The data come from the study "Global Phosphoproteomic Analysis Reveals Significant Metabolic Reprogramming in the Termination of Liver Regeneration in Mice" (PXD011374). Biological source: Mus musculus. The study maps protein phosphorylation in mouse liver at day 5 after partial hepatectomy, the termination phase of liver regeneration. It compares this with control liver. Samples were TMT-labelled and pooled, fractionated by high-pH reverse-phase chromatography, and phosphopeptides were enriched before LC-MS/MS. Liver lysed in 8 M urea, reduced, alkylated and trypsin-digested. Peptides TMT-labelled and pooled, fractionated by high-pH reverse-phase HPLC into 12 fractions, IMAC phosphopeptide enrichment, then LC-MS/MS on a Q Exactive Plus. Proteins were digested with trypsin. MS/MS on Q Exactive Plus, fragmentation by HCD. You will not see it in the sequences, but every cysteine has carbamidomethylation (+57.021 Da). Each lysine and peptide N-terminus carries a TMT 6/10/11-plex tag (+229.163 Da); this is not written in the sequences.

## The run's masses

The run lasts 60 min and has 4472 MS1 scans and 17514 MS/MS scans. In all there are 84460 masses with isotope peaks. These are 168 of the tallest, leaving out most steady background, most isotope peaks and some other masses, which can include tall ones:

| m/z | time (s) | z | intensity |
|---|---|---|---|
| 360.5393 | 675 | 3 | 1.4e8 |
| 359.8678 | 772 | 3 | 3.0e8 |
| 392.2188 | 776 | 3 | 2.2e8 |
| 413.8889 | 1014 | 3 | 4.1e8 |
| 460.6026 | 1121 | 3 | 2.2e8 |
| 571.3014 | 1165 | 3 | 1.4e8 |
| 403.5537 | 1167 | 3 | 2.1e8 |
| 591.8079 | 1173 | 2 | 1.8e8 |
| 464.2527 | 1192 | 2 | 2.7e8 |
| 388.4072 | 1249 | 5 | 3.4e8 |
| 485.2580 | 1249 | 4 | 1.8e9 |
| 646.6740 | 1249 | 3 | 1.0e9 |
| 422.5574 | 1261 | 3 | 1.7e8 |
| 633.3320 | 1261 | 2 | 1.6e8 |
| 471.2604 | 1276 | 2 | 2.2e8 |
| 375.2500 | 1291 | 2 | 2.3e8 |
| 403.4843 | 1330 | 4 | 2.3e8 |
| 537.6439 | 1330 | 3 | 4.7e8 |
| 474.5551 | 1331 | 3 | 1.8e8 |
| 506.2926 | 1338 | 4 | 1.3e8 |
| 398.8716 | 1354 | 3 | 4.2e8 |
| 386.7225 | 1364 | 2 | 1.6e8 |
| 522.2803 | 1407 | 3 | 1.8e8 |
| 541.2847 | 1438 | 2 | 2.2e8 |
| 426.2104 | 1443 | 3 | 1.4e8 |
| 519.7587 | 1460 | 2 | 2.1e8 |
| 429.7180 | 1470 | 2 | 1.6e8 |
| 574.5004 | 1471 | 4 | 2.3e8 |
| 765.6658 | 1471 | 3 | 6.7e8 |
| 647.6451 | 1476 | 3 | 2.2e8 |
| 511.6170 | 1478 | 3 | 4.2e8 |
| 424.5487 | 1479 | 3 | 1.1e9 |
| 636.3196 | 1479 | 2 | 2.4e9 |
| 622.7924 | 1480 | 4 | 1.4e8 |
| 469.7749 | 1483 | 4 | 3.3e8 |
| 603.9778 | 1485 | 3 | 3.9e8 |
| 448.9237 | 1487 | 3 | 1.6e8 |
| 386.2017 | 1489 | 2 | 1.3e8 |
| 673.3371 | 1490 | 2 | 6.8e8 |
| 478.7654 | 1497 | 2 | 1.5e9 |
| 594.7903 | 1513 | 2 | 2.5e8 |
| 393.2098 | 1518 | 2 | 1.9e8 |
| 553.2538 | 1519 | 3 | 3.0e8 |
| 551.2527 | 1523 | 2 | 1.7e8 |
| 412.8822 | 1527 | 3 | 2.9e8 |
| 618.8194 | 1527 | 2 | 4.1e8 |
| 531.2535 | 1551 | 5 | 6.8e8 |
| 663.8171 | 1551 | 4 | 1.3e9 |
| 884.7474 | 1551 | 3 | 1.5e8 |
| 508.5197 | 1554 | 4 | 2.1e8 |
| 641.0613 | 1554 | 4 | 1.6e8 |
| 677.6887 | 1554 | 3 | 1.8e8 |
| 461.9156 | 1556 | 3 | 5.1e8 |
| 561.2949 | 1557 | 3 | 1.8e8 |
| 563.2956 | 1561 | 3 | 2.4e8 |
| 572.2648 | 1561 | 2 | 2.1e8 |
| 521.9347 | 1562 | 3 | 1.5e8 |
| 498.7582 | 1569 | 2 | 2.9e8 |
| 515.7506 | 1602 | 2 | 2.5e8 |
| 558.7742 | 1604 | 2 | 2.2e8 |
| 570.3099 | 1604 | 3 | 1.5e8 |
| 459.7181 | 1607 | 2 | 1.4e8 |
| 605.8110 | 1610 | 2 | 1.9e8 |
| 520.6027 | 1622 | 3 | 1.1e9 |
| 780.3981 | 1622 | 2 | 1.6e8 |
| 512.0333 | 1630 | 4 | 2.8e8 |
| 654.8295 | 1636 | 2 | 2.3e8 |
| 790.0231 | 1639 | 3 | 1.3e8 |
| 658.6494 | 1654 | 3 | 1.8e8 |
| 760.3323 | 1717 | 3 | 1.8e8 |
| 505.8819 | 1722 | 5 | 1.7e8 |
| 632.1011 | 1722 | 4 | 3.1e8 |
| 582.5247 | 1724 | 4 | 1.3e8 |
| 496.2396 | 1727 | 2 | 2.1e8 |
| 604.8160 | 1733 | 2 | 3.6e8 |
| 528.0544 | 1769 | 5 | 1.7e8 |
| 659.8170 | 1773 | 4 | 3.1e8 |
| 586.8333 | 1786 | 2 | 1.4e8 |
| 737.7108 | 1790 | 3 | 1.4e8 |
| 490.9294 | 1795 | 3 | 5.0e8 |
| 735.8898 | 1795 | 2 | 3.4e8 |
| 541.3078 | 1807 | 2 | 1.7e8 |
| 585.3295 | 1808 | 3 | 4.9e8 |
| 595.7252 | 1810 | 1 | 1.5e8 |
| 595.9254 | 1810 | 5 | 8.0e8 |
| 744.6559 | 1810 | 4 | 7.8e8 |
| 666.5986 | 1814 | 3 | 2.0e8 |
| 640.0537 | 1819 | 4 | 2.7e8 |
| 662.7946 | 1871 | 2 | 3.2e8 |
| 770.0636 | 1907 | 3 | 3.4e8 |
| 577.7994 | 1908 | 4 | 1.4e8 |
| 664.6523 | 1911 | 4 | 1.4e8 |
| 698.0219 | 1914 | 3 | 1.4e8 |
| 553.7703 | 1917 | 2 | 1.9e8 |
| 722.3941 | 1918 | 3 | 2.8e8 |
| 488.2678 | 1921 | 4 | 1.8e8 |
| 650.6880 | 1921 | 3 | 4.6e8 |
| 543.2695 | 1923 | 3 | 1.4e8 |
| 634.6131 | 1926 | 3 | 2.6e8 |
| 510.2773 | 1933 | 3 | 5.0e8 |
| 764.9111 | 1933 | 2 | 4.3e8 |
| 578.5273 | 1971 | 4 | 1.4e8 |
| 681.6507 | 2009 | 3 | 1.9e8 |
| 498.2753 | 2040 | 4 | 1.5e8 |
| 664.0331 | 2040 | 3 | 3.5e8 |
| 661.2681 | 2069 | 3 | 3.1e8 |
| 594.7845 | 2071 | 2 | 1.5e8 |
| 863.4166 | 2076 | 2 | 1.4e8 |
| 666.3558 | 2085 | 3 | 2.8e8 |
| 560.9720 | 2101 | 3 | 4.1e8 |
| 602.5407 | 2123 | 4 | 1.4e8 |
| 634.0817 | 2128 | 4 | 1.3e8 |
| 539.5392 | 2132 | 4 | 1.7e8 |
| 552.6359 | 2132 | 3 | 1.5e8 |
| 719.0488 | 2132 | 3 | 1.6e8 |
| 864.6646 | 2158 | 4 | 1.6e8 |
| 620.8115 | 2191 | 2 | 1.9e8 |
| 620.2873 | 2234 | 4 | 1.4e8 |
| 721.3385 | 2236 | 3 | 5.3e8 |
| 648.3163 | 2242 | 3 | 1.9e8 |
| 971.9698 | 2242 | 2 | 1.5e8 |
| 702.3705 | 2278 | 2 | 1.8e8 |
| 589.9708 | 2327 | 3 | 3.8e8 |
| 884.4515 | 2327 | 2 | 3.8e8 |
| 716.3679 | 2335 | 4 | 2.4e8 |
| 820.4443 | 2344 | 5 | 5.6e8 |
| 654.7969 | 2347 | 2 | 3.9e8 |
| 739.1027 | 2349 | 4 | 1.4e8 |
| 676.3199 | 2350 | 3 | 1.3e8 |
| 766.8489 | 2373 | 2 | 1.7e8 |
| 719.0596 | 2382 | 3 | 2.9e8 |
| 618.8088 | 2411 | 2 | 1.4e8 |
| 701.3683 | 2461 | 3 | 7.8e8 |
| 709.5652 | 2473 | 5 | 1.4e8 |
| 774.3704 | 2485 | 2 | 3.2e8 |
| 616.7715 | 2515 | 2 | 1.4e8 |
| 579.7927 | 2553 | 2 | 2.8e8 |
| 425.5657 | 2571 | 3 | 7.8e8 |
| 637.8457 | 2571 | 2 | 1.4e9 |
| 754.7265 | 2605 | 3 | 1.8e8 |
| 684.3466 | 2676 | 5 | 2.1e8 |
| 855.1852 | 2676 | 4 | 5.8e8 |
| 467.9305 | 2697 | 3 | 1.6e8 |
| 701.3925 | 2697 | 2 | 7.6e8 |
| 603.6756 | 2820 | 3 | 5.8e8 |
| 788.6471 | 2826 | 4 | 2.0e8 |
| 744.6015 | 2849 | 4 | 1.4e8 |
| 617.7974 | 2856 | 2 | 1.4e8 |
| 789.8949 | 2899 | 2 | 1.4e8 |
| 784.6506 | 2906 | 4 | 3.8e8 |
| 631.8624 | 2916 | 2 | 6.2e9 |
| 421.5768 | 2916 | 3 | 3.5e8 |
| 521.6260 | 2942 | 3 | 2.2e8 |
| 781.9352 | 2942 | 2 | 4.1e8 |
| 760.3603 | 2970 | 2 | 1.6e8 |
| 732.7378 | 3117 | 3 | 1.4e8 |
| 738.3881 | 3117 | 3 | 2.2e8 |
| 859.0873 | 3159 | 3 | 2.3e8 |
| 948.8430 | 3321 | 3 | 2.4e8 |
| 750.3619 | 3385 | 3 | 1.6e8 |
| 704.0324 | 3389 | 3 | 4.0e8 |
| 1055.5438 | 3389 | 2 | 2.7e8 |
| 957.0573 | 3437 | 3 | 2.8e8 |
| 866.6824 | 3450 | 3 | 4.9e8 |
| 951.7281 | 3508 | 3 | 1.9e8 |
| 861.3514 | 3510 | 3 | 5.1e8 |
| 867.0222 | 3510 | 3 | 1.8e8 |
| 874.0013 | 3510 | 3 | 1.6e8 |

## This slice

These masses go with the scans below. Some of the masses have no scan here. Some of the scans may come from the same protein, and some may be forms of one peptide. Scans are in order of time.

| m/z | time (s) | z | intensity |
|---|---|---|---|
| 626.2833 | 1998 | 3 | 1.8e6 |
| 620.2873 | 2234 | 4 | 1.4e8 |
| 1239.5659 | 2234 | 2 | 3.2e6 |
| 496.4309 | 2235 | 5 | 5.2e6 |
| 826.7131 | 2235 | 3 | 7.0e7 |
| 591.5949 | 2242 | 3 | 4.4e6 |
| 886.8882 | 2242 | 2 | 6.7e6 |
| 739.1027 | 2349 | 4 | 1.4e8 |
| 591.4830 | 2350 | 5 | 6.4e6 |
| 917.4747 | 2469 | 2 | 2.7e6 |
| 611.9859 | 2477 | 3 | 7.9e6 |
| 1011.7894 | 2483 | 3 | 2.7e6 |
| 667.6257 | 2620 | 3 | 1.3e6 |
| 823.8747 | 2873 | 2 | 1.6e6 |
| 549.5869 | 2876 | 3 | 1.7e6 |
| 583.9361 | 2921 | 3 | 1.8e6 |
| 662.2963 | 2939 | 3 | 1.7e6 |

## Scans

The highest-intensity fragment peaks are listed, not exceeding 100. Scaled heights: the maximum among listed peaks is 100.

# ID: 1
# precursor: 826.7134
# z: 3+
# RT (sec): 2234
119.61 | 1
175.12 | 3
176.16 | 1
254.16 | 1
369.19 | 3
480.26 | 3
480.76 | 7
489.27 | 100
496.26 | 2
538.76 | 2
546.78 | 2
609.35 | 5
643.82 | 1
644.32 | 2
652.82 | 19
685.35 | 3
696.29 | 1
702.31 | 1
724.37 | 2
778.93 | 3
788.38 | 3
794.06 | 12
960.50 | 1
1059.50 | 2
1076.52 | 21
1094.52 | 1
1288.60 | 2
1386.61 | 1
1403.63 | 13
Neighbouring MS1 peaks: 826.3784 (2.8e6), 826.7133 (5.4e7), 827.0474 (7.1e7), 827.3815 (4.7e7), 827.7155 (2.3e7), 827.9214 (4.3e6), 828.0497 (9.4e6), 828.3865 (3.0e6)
Top hit: S[Phospho]RDDLYDPDDPRDLPHSR 0.90
What each peak is:
- y1, 175.12
- internal PR, 254.16
- internal DPR, 369.19
- y8-H2O²⁺, 480.26
- y8-NH3²⁺, 480.76
- y8²⁺, 489.27
- y4, 496.26
- b7-H3PO4²⁺, 538.76
- y9²⁺, 546.78
- y5, 609.35
- y11-H2O²⁺, 643.82
- y11-H2O²⁺ M+1, 644.32
- y11²⁺, 652.82
- b4-H3PO4, 685.35
- internal PDDPRD, 696.29
- b10-H3PO4²⁺, 702.31
- y6, 724.37
- parent-H3PO4³⁺, 794.06
- y8-NH3, 960.50
- b7-H3PO4, 1076.52
- b9-H3PO4, 1288.60
- b10-H3PO4, 1403.63

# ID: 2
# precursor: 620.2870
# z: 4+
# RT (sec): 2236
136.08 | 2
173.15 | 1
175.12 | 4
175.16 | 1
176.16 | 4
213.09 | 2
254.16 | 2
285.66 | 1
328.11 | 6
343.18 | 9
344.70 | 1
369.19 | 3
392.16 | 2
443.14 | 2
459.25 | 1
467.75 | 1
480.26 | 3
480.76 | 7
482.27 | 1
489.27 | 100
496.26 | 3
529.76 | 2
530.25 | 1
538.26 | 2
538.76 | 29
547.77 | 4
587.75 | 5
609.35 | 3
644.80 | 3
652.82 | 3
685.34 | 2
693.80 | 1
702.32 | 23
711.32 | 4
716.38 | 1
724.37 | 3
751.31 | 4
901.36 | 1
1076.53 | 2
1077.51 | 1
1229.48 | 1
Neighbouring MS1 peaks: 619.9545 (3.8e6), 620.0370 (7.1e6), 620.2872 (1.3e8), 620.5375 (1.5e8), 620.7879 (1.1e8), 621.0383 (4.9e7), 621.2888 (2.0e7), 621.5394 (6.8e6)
The same neutral mass as scan 1, at another charge and at about the same time. The peaks in common include scan 1's y1, y4, y5, y6, y8²⁺ and y11²⁺.
Top hit: S[Phospho]RDDLYDPDDPRDLPHSR 0.99
What each peak is:
- imm(Y), 136.08
- y1, 175.12
- internal DP, 213.09
- internal PR, 254.16
- b3-H3PO4²⁺, 285.66
- internal DPD, 328.11
- b4-H3PO4²⁺, 343.18
- internal DPR, 369.19
- b4²⁺, 392.16
- internal DPDD, 443.14
- y8-H2O²⁺, 480.26
- y8-NH3²⁺, 480.76
- y8²⁺, 489.27
- y4, 496.26
- y9-NH3²⁺, 538.26
- b7-H3PO4²⁺, 538.76
- b7²⁺, 587.75
- y5, 609.35
- b9-H3PO4²⁺, 644.80
- y11²⁺, 652.82
- b4-H3PO4, 685.34
- b9²⁺, 693.80
- b10-H3PO4²⁺, 702.32
- internal PRDLPH, 716.38
- y6, 724.37
- b10²⁺, 751.31
- b7-H3PO4, 1076.53

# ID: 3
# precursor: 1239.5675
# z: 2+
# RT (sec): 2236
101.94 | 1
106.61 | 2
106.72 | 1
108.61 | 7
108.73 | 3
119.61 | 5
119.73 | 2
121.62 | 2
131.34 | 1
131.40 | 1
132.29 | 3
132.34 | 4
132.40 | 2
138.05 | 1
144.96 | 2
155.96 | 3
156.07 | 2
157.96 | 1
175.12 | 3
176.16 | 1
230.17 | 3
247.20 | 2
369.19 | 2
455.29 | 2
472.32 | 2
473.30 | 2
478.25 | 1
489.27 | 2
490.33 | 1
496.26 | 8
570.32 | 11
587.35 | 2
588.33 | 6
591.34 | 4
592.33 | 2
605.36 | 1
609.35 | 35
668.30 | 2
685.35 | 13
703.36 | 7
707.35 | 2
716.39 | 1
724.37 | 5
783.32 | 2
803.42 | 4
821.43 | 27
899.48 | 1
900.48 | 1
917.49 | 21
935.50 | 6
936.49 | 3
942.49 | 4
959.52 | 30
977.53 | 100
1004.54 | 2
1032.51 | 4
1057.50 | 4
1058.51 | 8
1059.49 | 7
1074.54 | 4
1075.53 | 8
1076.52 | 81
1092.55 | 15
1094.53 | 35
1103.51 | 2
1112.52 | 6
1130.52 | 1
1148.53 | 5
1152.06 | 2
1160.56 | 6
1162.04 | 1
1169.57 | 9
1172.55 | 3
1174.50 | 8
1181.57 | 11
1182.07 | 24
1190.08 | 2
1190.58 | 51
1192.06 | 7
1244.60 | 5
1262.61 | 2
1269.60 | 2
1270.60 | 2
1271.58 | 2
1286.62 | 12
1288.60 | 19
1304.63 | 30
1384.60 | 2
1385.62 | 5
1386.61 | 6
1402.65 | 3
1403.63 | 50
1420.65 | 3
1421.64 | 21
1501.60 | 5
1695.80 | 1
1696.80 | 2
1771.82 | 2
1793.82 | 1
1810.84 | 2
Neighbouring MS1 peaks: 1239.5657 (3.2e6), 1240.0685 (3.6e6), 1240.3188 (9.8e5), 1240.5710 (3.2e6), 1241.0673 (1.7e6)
Same neutral mass as scan 2, in a different charge state and at about the same time. The peaks in common include scan 2's y1, y4, y5 and y6.
Top hit: S[Phospho]RDDLYDPDDPRDLPHSR 0.99
What each peak is:
- y1, 175.12
- whole tag, 230.17
- internal DPR, 369.19
- b2-H3PO4, 455.29
- y4-H2O, 478.25
- y4, 496.26
- b3-H3PO4, 570.32
- y5-H2O, 591.34
- y5, 609.35
- b3, 668.30
- b4-H3PO4, 685.35
- y6-NH3, 707.35
- internal PRDLPH, 716.39
- y6, 724.37
- b4, 783.32
- y8-H2O, 959.52
- y8, 977.53
- y9-H2O, 1074.54
- y9-NH3, 1075.53
- b7-H3PO4, 1076.52
- y9, 1092.55
- b17-H3PO4²⁺, 1103.51
- b7, 1174.50
- parent-H3PO4²⁺, 1190.58
- y11-H2O, 1286.62
- b9-H3PO4, 1288.60
- y11, 1304.63
- b10-H3PO4, 1403.63
- b10, 1501.60
- y14, 1695.80
- y14 M+1, 1696.80
- b13-H3PO4, 1771.82
- y15, 1810.84

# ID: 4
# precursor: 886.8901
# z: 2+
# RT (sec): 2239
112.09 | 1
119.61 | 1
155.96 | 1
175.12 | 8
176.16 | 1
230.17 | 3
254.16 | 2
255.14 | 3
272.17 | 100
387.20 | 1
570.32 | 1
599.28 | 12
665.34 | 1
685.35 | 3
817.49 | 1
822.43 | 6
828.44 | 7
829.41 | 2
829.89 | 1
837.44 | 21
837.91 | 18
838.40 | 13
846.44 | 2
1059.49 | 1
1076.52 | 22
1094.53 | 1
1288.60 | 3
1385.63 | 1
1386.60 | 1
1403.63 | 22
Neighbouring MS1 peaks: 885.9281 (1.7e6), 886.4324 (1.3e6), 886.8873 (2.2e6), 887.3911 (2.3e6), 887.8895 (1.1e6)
Compared with scan 3, this peptide measures about 705.35 Da lighter. Recurring here: scan 3's y1. Moved by the same mass: scan 3's y8 to 272.17 (y2 here), y9 to 387.20 (y3 here), y11 to 599.28 (y5 here).
Top hit: S[Phospho]RDDLYDPDDPR 0.99
What each peak is:
- imm(R-NH3), 112.09
- y1, 175.12
- whole tag, 230.17
- y2-H2O, 254.16
- y2-NH3, 255.14
- y2, 272.17
- y3, 387.20
- b3-H3PO4, 570.32
- y5, 599.28
- b4-H3PO4, 685.35
- b7-H3PO4, 1076.52
- b9-H3PO4, 1288.60
- b10-H3PO4, 1403.63

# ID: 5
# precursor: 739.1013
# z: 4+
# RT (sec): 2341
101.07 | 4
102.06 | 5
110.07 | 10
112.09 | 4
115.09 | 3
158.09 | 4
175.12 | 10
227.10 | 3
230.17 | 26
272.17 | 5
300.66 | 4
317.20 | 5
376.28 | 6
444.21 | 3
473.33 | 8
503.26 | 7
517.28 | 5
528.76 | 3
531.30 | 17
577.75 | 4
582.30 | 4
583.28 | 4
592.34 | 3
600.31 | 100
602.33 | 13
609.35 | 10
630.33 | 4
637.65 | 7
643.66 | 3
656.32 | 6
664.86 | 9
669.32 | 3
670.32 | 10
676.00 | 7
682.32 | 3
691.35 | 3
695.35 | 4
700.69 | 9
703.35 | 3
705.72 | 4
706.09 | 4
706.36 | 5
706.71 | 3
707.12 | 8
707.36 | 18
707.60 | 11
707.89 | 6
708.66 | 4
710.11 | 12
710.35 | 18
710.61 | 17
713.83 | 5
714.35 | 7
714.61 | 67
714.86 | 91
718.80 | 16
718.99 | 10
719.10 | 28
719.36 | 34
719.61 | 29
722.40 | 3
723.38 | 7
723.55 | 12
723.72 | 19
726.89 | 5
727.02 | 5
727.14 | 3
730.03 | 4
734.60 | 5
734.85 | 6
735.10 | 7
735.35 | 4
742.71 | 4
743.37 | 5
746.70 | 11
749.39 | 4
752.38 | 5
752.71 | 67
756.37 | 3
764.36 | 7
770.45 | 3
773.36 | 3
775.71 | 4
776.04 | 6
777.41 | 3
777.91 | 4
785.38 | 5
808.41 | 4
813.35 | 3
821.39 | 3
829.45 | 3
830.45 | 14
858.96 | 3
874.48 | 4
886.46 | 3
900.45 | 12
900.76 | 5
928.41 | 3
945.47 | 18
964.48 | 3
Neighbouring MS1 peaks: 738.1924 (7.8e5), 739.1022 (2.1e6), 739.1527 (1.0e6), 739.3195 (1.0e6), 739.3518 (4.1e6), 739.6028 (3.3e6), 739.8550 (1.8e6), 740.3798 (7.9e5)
Top hit: SVDALDDINRPGSTESGRSS[Phospho]PPSSGR 0.60; alternatively SVDALDDINRPGSTESGRS[Phospho]SPPSSGR 0.15; alternatively SVDALDDINRPGSTES[Phospho]GRSSPPSSGR 0.10
These differ only in where the modification sits.
What each peak is under the best match:
- imm(E), 102.06
- imm(R-NH3), 112.09
- y1-NH3, 158.09
- y1, 175.12
- whole tag, 230.17
- y6²⁺, 300.66
- b1, 317.20
- y5, 503.26
- y11-H3PO4²⁺, 528.76
- b3, 531.30
- y11²⁺, 577.75
- y6-H2O, 582.30
- y6-NH3, 583.28
- y6, 600.31
- b4, 602.33
- b10²⁺, 664.86
- y19³⁺, 670.32
- b18³⁺, 700.69
- y20³⁺, 708.66
- parent-H3PO4⁴⁺, 714.61
- parent-H3PO4⁴⁺ M+1, 714.86
- parent-H2O⁴⁺, 734.60
- parent-H2O⁴⁺ M+1, 734.85
- parent-H2O⁴⁺ M+2, 735.10
- parent-H2O⁴⁺ M+3, 735.35
- y8-H3PO4, 756.37
- y16-H3PO4²⁺, 764.36
- y16²⁺, 813.35
- b6, 830.45
- b15²⁺, 900.45
- b7, 945.47

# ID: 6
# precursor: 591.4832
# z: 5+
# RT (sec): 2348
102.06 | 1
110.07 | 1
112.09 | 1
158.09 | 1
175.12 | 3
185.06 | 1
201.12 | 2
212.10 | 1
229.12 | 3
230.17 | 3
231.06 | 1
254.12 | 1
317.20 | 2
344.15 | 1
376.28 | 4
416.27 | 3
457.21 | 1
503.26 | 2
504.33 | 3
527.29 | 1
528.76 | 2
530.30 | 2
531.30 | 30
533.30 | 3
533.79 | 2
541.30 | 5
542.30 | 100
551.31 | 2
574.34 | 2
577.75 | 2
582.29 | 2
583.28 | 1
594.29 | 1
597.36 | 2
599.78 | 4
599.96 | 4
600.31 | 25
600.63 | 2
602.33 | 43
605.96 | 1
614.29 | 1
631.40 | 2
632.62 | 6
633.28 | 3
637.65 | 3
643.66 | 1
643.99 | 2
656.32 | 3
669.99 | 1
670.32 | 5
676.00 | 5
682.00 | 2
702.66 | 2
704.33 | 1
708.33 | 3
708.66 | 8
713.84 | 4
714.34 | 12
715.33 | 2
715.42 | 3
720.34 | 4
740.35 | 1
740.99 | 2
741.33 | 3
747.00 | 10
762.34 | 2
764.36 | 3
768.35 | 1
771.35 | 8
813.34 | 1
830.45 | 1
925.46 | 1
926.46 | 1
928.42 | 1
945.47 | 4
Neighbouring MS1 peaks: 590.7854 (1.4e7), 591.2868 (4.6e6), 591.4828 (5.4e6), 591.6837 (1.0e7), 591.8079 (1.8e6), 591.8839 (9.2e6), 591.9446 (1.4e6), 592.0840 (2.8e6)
Top hit: SVDALDDINRPGSTESGRSS[Phospho]PPSSGR 0.55; alternatively SVDALDDINRPGSTES[Phospho]GRSSPPSSGR 0.25; alternatively SVDALDDINRPGSTESGRS[Phospho]SPPSSGR 0.15
These differ only in where the modification sits.
What each peak is under the best match:
- imm(E), 102.06
- imm(R-NH3), 112.09
- y1-NH3, 158.09
- y1, 175.12
- internal LD-CO, 201.12
- internal LD, 229.12
- whole tag, 230.17
- internal DD, 231.06
- b1, 317.20
- internal LDD, 344.15
- b2, 416.27
- y5, 503.26
- y11-H3PO4²⁺, 528.76
- b3, 531.30
- a4, 574.34
- y11²⁺, 577.75
- y6-NH3, 583.28
- y6, 600.31
- b4, 602.33
- y18³⁺, 632.62
- y19³⁺, 670.32
- y20³⁺, 708.66
- b5, 715.42
- y21³⁺, 747.00
- y16-H3PO4²⁺, 764.36
- y16²⁺, 813.34
- b6, 830.45
- b7, 945.47

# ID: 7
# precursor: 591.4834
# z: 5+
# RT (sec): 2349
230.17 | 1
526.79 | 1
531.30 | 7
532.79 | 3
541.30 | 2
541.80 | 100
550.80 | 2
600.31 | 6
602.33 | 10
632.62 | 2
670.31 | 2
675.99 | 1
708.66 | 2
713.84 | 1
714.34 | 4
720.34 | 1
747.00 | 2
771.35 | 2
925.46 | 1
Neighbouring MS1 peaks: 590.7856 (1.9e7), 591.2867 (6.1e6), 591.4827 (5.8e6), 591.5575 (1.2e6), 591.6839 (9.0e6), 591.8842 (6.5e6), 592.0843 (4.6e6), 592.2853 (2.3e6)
Top hit: SVDALDDINRPGSTESGRSS[Phospho]PPSSGR 0.30; alternatively SVDALDDINRPGSTES[Phospho]GRSSPPSSGR 0.20; alternatively SVDALDDINRPGS[Phospho]TESGRSSPPSSGR 0.15; alternatively SVDALDDINRPGSTESGRS[Phospho]SPPSSGR 0.15
These differ only in where the modification sits.
What each peak is under the best match:
- whole tag, 230.17
- b3, 531.30
- y6, 600.31
- b4, 602.33
- y18³⁺, 632.62
- y19³⁺, 670.31
- y20³⁺, 708.66
- y21³⁺, 747.00

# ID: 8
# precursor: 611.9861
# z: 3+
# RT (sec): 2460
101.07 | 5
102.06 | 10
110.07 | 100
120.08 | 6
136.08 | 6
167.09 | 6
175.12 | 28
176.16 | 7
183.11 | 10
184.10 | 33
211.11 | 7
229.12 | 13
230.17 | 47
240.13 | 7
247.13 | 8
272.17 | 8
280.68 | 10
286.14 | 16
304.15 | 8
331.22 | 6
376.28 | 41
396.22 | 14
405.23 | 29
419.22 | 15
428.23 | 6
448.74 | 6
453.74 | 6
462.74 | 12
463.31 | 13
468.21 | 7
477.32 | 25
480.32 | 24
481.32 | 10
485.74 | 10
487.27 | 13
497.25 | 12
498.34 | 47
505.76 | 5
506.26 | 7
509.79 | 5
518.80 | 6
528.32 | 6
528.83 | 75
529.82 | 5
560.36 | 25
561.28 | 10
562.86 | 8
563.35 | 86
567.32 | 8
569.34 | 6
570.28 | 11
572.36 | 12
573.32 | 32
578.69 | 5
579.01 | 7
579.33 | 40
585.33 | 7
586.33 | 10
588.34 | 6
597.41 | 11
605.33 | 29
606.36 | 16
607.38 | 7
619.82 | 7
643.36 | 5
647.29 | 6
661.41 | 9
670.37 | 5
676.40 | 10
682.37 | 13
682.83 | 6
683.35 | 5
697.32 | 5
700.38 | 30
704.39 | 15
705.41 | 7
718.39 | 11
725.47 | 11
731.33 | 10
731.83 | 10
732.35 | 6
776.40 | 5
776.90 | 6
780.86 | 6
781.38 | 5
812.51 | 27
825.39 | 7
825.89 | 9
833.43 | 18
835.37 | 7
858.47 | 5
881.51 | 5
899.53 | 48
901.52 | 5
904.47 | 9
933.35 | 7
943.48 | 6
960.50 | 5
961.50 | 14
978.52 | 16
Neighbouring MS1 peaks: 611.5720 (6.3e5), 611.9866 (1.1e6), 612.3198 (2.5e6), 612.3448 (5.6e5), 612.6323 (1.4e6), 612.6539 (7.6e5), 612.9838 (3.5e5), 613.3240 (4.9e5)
Top hit: TS[Phospho]SVGGHSSQVPLLR 0.60; alternatively TSS[Phospho]VGGHSSQVPLLR 0.35
These differ only in where the modification sits.
What each peak is under the best match:
- imm(Q), 101.07
- imm(H), 110.07
- y1, 175.12
- whole tag, 230.17
- b1, 331.22
- b7-H3PO4²⁺, 419.22
- b8-H3PO4²⁺, 462.74
- b7²⁺, 468.21
- y4-NH3, 481.32
- b3-H3PO4, 487.27
- y4, 498.34
- b9-H3PO4²⁺, 506.26
- y9-H2O²⁺, 509.79
- y9²⁺, 518.80
- b10-H3PO4²⁺, 570.28
- parent-H3PO4³⁺, 579.33
- b4-H3PO4, 586.33
- y5, 597.41
- b11-H3PO4²⁺, 619.82
- b5-H3PO4, 643.36
- b6-H3PO4, 700.38
- y6, 725.47
- y8-H2O, 881.51
- y8, 899.53

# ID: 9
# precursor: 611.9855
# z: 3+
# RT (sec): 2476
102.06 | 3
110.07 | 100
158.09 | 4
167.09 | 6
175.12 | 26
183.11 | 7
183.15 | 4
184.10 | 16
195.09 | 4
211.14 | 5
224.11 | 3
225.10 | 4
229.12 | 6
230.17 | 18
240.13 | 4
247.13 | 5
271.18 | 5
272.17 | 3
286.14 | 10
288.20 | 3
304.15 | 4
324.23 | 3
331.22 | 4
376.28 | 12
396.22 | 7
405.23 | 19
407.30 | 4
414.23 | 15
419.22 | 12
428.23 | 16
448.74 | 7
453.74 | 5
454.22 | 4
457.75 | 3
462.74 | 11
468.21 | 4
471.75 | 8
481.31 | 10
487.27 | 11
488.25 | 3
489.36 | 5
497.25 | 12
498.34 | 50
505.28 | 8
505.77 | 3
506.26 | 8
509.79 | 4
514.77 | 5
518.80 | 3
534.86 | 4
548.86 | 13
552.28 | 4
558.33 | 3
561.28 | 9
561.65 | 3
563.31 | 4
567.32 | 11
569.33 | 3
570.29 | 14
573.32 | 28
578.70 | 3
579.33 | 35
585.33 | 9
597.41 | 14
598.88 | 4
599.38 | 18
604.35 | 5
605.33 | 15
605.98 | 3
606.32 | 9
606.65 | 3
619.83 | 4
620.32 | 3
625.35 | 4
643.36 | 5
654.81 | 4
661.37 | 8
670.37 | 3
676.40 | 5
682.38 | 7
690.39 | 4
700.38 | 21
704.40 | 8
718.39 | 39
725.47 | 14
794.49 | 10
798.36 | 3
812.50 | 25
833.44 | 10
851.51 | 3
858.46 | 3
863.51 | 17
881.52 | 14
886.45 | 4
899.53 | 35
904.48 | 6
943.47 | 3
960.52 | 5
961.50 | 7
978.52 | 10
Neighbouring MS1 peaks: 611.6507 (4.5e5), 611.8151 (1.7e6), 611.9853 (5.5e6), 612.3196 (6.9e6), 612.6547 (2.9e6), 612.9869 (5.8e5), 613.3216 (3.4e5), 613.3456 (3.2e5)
Top hit: TSSVGGHS[Phospho]SQVPLLR 0.80; alternatively TSSVGGHSS[Phospho]QVPLLR 0.10; alternatively TS[Phospho]SVGGHSSQVPLLR 0.05
These differ only in where the modification sits.
What each peak is under the best match:
- imm(H), 110.07
- y1-NH3, 158.09
- internal GH-CO, 167.09
- y1, 175.12
- internal PL-CO, 183.15
- internal GH, 195.09
- internal PL, 211.14
- whole tag, 230.17
- y2-NH3, 271.18
- y2, 288.20
- internal PLL, 324.23
- b1, 331.22
- b7-H2O²⁺, 419.22
- b7²⁺, 428.23
- b8-H3PO4²⁺, 462.74
- y4-NH3, 481.31
- b3-H2O, 487.27
- y4, 498.34
- b3, 505.28
- b9-H3PO4²⁺, 506.26
- y9-H3PO4²⁺, 509.79
- b10-H3PO4²⁺, 570.29
- parent-H3PO4³⁺, 579.33
- y5, 597.41
- b4, 604.35
- parent-H2O³⁺, 605.98
- b5-H2O, 643.36
- b5, 661.37
- a6, 690.39
- b6-H2O, 700.38
- b6, 718.39
- y6, 725.47
- y7-H2O, 794.49
- y7, 812.50
- y8-H3PO4, 881.52

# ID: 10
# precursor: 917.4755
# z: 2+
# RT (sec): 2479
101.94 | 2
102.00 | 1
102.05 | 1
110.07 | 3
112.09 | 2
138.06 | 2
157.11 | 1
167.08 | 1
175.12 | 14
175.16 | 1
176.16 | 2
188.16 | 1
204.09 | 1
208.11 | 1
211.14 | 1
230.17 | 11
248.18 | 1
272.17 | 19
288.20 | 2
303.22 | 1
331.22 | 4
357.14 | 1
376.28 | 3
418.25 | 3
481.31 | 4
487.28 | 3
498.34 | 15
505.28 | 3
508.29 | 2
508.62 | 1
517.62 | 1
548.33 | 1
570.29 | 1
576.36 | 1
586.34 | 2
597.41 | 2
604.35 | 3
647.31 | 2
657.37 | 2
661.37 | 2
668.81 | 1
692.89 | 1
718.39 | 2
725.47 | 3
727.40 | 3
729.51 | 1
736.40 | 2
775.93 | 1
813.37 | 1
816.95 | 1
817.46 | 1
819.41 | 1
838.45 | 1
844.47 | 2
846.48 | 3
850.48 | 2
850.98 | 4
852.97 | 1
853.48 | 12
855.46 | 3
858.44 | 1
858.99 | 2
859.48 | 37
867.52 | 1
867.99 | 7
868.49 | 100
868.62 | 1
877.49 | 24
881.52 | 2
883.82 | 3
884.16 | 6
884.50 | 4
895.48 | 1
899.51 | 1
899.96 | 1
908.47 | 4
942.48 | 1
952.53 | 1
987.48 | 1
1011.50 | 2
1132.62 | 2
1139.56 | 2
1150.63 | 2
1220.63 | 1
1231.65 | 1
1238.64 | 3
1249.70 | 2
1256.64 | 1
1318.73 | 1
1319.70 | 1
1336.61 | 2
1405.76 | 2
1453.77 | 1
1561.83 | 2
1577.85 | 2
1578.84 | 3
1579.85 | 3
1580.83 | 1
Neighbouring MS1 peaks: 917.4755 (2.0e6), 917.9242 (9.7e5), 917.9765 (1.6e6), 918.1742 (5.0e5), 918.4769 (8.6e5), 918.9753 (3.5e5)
Top hit: TSSVGGHSS[Phospho]QVPLLR 0.85; alternatively TSSVGGHS[Phospho]SQVPLLR 0.15
These differ only in where the modification sits.
What each peak is under the best match:
- imm(H), 110.07
- imm(R-NH3), 112.09
- y1-H2O, 157.11
- y1, 175.12
- internal PL, 211.14
- whole tag, 230.17
- y2, 288.20
- a1, 303.22
- b1, 331.22
- b2, 418.25
- y4-NH3, 481.31
- b3-H2O, 487.28
- y4, 498.34
- b3, 505.28
- b10-H3PO4²⁺, 570.29
- a4, 576.36
- b4-H2O, 586.34
- y5, 597.41
- b4, 604.35
- b5, 661.37
- b11²⁺, 668.81
- b6, 718.39
- y6, 725.47
- b7, 855.46
- parent-H3PO4²⁺, 868.49
- y8-H3PO4, 881.52
- parent-H2O²⁺, 908.47
- b8, 942.48
- b9-H3PO4, 1011.50
- y11-H3PO4, 1132.62
- b10-H3PO4, 1139.56
- b11-H3PO4, 1238.64
- y13-H3PO4, 1318.73
- b11, 1336.61
- y14-H3PO4, 1405.76

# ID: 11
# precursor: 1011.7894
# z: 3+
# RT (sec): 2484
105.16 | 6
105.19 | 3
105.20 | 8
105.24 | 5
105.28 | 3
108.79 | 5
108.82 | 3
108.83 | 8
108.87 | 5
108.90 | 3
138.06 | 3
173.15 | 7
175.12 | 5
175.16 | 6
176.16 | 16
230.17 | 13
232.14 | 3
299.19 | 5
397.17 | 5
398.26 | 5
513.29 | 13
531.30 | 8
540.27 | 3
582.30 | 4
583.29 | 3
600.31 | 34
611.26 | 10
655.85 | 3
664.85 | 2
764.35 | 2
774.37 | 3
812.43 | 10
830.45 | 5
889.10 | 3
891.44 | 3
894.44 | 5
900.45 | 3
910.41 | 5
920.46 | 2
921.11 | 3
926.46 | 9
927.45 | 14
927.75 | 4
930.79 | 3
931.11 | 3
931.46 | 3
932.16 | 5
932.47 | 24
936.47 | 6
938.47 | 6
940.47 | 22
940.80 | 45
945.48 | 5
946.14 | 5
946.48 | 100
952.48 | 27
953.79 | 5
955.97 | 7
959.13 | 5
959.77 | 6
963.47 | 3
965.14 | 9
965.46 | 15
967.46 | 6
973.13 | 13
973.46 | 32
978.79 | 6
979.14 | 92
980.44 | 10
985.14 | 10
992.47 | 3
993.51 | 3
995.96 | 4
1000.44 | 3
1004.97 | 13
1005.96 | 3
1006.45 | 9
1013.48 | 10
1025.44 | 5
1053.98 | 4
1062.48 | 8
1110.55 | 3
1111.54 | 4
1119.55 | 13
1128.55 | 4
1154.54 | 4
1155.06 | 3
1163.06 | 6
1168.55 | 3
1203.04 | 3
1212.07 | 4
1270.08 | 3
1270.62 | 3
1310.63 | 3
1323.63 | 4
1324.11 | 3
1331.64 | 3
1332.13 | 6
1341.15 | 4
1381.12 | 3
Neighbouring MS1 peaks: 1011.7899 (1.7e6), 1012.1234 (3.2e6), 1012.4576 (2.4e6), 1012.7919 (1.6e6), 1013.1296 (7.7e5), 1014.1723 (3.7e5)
Top hit: S[Phospho]VDALDDINRPGSTESGRSS[Phospho]PPSSGR 0.40; alternatively S[Phospho]VDALDDINRPGSTES[Phospho]GRSSPPSSGR 0.25; alternatively S[Phospho]VDALDDINRPGS[Phospho]TESGRSSPPSSGR 0.15; alternatively S[Phospho]VDALDDINRPGST[Phospho]ESGRSSPPSSGR 0.05
These differ only in where the modification sits.
What each peak is under the best match:
- y1, 175.12
- whole tag, 230.17
- y2, 232.14
- b1, 397.17
- b2-H3PO4, 398.26
- b3-H3PO4, 513.29
- y6-H2O, 582.30
- y6-NH3, 583.29
- y6, 600.31
- b3, 611.26
- b10-H3PO4²⁺, 655.85
- y16-H3PO4²⁺, 764.35
- b6-H3PO4, 812.43
- b15-H3PO4²⁺, 891.44
- b6, 910.41
- b7-H3PO4, 927.45
- y19-H3PO4²⁺, 955.97
- b17-H3PO4²⁺, 963.47
- parent-H3PO4³⁺, 979.14
- y19-H2O²⁺, 995.96
- y19²⁺, 1004.97
- y20-H3PO4²⁺, 1013.48
- b7, 1025.44
- y20-NH3²⁺, 1053.98
- y20²⁺, 1062.48
- y23-H3PO4²⁺, 1163.06
- b20-H3PO4²⁺, 1168.55
- y23-H2O²⁺, 1203.04
- y23²⁺, 1212.07
- b25-H3PO4²⁺, 1381.12

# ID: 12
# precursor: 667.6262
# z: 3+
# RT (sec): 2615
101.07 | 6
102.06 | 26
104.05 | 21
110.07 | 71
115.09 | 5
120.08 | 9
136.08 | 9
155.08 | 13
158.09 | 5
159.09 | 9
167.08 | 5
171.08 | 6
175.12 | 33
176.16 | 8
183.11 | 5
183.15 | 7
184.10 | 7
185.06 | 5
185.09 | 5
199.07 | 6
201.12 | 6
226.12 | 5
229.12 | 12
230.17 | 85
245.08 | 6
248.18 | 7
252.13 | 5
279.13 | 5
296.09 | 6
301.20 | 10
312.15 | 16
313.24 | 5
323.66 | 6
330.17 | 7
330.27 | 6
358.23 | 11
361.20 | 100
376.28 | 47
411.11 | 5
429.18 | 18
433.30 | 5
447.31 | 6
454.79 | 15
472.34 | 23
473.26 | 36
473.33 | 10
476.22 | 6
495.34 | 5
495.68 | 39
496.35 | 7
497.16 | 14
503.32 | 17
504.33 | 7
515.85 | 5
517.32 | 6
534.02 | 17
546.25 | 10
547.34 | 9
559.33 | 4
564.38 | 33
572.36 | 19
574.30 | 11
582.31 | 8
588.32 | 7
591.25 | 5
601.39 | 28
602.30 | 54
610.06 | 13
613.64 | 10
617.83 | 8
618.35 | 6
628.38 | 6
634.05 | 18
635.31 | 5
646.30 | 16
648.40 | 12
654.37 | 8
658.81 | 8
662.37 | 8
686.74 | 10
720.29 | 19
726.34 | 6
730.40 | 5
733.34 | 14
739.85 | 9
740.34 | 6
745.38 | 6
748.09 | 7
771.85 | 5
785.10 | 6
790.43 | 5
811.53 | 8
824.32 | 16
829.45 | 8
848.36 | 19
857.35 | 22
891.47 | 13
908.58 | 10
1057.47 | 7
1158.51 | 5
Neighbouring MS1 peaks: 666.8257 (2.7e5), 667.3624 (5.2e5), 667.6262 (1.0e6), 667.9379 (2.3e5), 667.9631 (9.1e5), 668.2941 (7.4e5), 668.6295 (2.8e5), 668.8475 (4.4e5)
Top hit: AM[Oxidation]S[Phospho]EVTSLHEDDWR 0.99
What each peak is:
- imm(E), 102.06
- imm(M), 104.05
- imm(H), 110.07
- y1-NH3, 158.09
- imm(W), 159.09
- y1, 175.12
- whole tag, 230.17
- internal EVT-H2O, 312.15
- internal EVT, 330.17
- y2, 361.20
- y6²⁺, 429.18
- y3, 476.22
- internal S[Phospho]EVT, 497.16
- y4, 591.25
- b4-H3PO4, 646.30
- y5, 720.29
- b5-H3PO4, 745.38
- b12-H3PO4²⁺, 771.85
- y6, 857.35
- y8, 1057.47
- y9, 1158.51

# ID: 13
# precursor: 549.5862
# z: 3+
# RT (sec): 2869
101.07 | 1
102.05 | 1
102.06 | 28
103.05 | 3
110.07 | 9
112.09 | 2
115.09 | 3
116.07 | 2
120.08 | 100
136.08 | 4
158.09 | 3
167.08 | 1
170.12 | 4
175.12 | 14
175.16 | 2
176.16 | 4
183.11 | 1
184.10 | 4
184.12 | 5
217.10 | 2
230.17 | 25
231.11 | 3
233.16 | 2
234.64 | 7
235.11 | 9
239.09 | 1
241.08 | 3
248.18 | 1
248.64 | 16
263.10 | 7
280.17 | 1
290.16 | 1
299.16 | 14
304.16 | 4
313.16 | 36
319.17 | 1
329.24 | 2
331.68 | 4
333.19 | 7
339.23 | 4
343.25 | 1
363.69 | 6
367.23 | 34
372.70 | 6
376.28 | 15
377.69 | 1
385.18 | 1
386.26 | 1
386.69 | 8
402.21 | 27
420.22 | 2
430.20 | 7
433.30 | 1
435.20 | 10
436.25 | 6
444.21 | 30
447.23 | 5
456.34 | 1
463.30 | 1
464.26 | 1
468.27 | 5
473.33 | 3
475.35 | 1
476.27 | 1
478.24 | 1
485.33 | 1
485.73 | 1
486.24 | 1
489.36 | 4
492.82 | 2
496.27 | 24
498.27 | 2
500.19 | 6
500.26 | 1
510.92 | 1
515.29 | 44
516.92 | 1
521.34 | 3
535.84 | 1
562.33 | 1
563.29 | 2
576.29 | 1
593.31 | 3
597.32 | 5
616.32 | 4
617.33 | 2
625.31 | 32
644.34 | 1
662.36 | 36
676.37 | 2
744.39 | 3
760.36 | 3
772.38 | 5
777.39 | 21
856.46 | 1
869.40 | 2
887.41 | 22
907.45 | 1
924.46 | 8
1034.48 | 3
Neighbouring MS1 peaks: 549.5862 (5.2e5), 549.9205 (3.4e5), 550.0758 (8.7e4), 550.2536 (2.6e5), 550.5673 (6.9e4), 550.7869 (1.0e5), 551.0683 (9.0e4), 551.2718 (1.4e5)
Top hit: HEEFDFIS[Phospho]GTR 0.99
What each peak is:
- imm(E), 102.06
- imm(H), 110.07
- imm(R-NH3), 112.09
- imm(F), 120.08
- y1-NH3, 158.09
- y1, 175.12
- b1²⁺, 184.12
- whole tag, 230.17
- internal FD-CO, 235.11
- b2²⁺, 248.64
- internal FD, 263.10
- b3-H2O²⁺, 304.16
- b3²⁺, 313.16
- y6-H3PO4²⁺, 331.68
- y3, 333.19
- a1, 339.23
- b1, 367.23
- b4-H2O²⁺, 377.69
- b4²⁺, 386.69
- y4-H3PO4, 402.21
- b5-H2O²⁺, 435.20
- b5²⁺, 444.21
- b2, 496.27
- y4, 500.19
- y5-H3PO4, 515.29
- parent-H3PO4³⁺, 516.92
- a3, 597.32
- b3, 625.31
- y6-H3PO4, 662.36
- a4, 744.39
- b4, 772.38
- y7-H3PO4, 777.39
- b5-H2O, 869.40
- b5, 887.41
- y8-H3PO4, 924.46
- b6, 1034.48

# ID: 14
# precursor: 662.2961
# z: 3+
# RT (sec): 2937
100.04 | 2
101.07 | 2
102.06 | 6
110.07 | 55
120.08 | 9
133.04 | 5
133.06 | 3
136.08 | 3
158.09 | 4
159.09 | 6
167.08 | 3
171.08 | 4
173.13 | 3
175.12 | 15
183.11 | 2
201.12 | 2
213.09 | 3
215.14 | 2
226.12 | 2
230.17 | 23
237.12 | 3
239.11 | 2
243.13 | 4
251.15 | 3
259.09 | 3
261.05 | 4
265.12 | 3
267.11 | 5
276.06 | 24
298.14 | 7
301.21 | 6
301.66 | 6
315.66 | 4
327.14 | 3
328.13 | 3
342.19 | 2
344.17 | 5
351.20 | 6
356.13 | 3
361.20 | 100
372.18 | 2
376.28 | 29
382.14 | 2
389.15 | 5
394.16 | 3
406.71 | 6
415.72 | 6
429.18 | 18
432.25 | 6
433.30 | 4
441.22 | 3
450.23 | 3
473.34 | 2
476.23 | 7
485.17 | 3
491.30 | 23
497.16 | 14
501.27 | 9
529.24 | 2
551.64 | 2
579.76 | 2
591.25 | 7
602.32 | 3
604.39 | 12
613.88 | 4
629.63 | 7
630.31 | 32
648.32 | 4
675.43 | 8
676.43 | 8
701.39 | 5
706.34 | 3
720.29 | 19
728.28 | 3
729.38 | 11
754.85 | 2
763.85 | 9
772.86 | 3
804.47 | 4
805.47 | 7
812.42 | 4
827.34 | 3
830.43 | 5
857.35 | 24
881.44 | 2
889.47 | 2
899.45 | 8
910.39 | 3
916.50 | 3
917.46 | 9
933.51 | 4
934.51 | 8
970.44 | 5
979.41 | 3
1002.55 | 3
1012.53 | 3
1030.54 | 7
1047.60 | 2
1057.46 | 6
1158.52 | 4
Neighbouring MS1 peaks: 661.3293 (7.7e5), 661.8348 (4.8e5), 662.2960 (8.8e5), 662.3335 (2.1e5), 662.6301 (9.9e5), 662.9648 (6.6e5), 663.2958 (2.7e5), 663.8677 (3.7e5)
Compared with scan 12, this peptide measures about 15.99 Da lighter. The peaks in common include that scan's y2, y3, y4, y5, y6, y6²⁺, y8 and y9.
Top hit: AMS[Phospho]EVTSLHEDDWR 0.99
What each peak is:
- imm(E), 102.06
- imm(H), 110.07
- y1-NH3, 158.09
- imm(W), 159.09
- internal VT-CO, 173.13
- y1, 175.12
- internal VT-H2O, 183.11
- internal VT, 201.12
- whole tag, 230.17
- internal HE-CO, 239.11
- internal LH, 251.15
- internal HE, 267.11
- b1, 301.21
- y2-NH3, 344.17
- y2, 361.20
- internal HED, 382.14
- y6²⁺, 429.18
- b2, 432.25
- y3, 476.23
- internal S[Phospho]EVT, 497.16
- b3-H3PO4, 501.27
- y8²⁺, 529.24
- y9²⁺, 579.76
- y4, 591.25
- parent-H3PO4³⁺, 629.63
- b4-H3PO4, 630.31
- b11-H3PO4²⁺, 706.34
- y5, 720.29
- b4, 728.28
- b5-H3PO4, 729.38
- b12-H3PO4²⁺, 763.85
- b6-H3PO4, 830.43
- y6, 857.35
- b6-H2O, 910.39
- b7-H3PO4, 917.46
- y7, 970.44
- b8-H3PO4, 1030.54
- y8, 1057.46
- y9, 1158.52

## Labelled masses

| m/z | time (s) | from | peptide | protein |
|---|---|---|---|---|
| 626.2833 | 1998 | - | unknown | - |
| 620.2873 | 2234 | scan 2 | S[Phospho]RDDLYDPDDPRDLPHSR | Lsr |
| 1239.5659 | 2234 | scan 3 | S[Phospho]RDDLYDPDDPRDLPHSR | Lsr |
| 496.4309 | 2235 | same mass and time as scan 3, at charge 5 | S[Phospho]RDDLYDPDDPRDLPHSR | Lsr |
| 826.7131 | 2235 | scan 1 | S[Phospho]RDDLYDPDDPRDLPHSR | Lsr |
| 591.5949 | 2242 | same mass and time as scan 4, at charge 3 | S[Phospho]RDDLYDPDDPR | Lsr |
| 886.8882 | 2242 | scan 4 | S[Phospho]RDDLYDPDDPR | Lsr |
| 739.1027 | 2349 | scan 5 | SVDALDDINRPGSTESGRSS[Phospho]PPSSGR (site uncertain) | Lsr |
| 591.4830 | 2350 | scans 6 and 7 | SVDALDDINRPGSTESGRSS[Phospho]PPSSGR (site uncertain) | Lsr |
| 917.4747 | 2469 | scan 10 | TSSVGGHSS[Phospho]QVPLLR (site uncertain) | Lsr |
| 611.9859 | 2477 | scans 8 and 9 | TSSVGGHS[Phospho]SQVPLLR (site uncertain) | Lsr |
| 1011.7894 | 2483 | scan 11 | S[Phospho]VDALDDINRPGSTESGRSS[Phospho]PPSSGR (site uncertain) | Lsr |
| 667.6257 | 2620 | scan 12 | AM[Oxidation]S[Phospho]EVTSLHEDDWR | Lsr |
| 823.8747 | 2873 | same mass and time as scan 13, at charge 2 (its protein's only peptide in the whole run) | HEEFDFIS[Phospho]GTR | Papss2 (rests on one peptide) |
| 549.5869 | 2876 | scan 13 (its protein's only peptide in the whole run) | HEEFDFIS[Phospho]GTR | Papss2 (rests on one peptide) |
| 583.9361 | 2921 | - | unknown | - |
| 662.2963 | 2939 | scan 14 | AMS[Phospho]EVTSLHEDDWR | Lsr |

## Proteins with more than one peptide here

- Scans 1, 2, 3, 4, 5, 6, 8, 9, 10, 11, 12 and 14: 5 peptides of Lipolysis-stimulated lipoprotein receptor (Lsr, Q99KG5). These scans cover residues 306-320, 373-386, 436-461 and 473-490 of its 594 residues. Scan 7 may belong here too.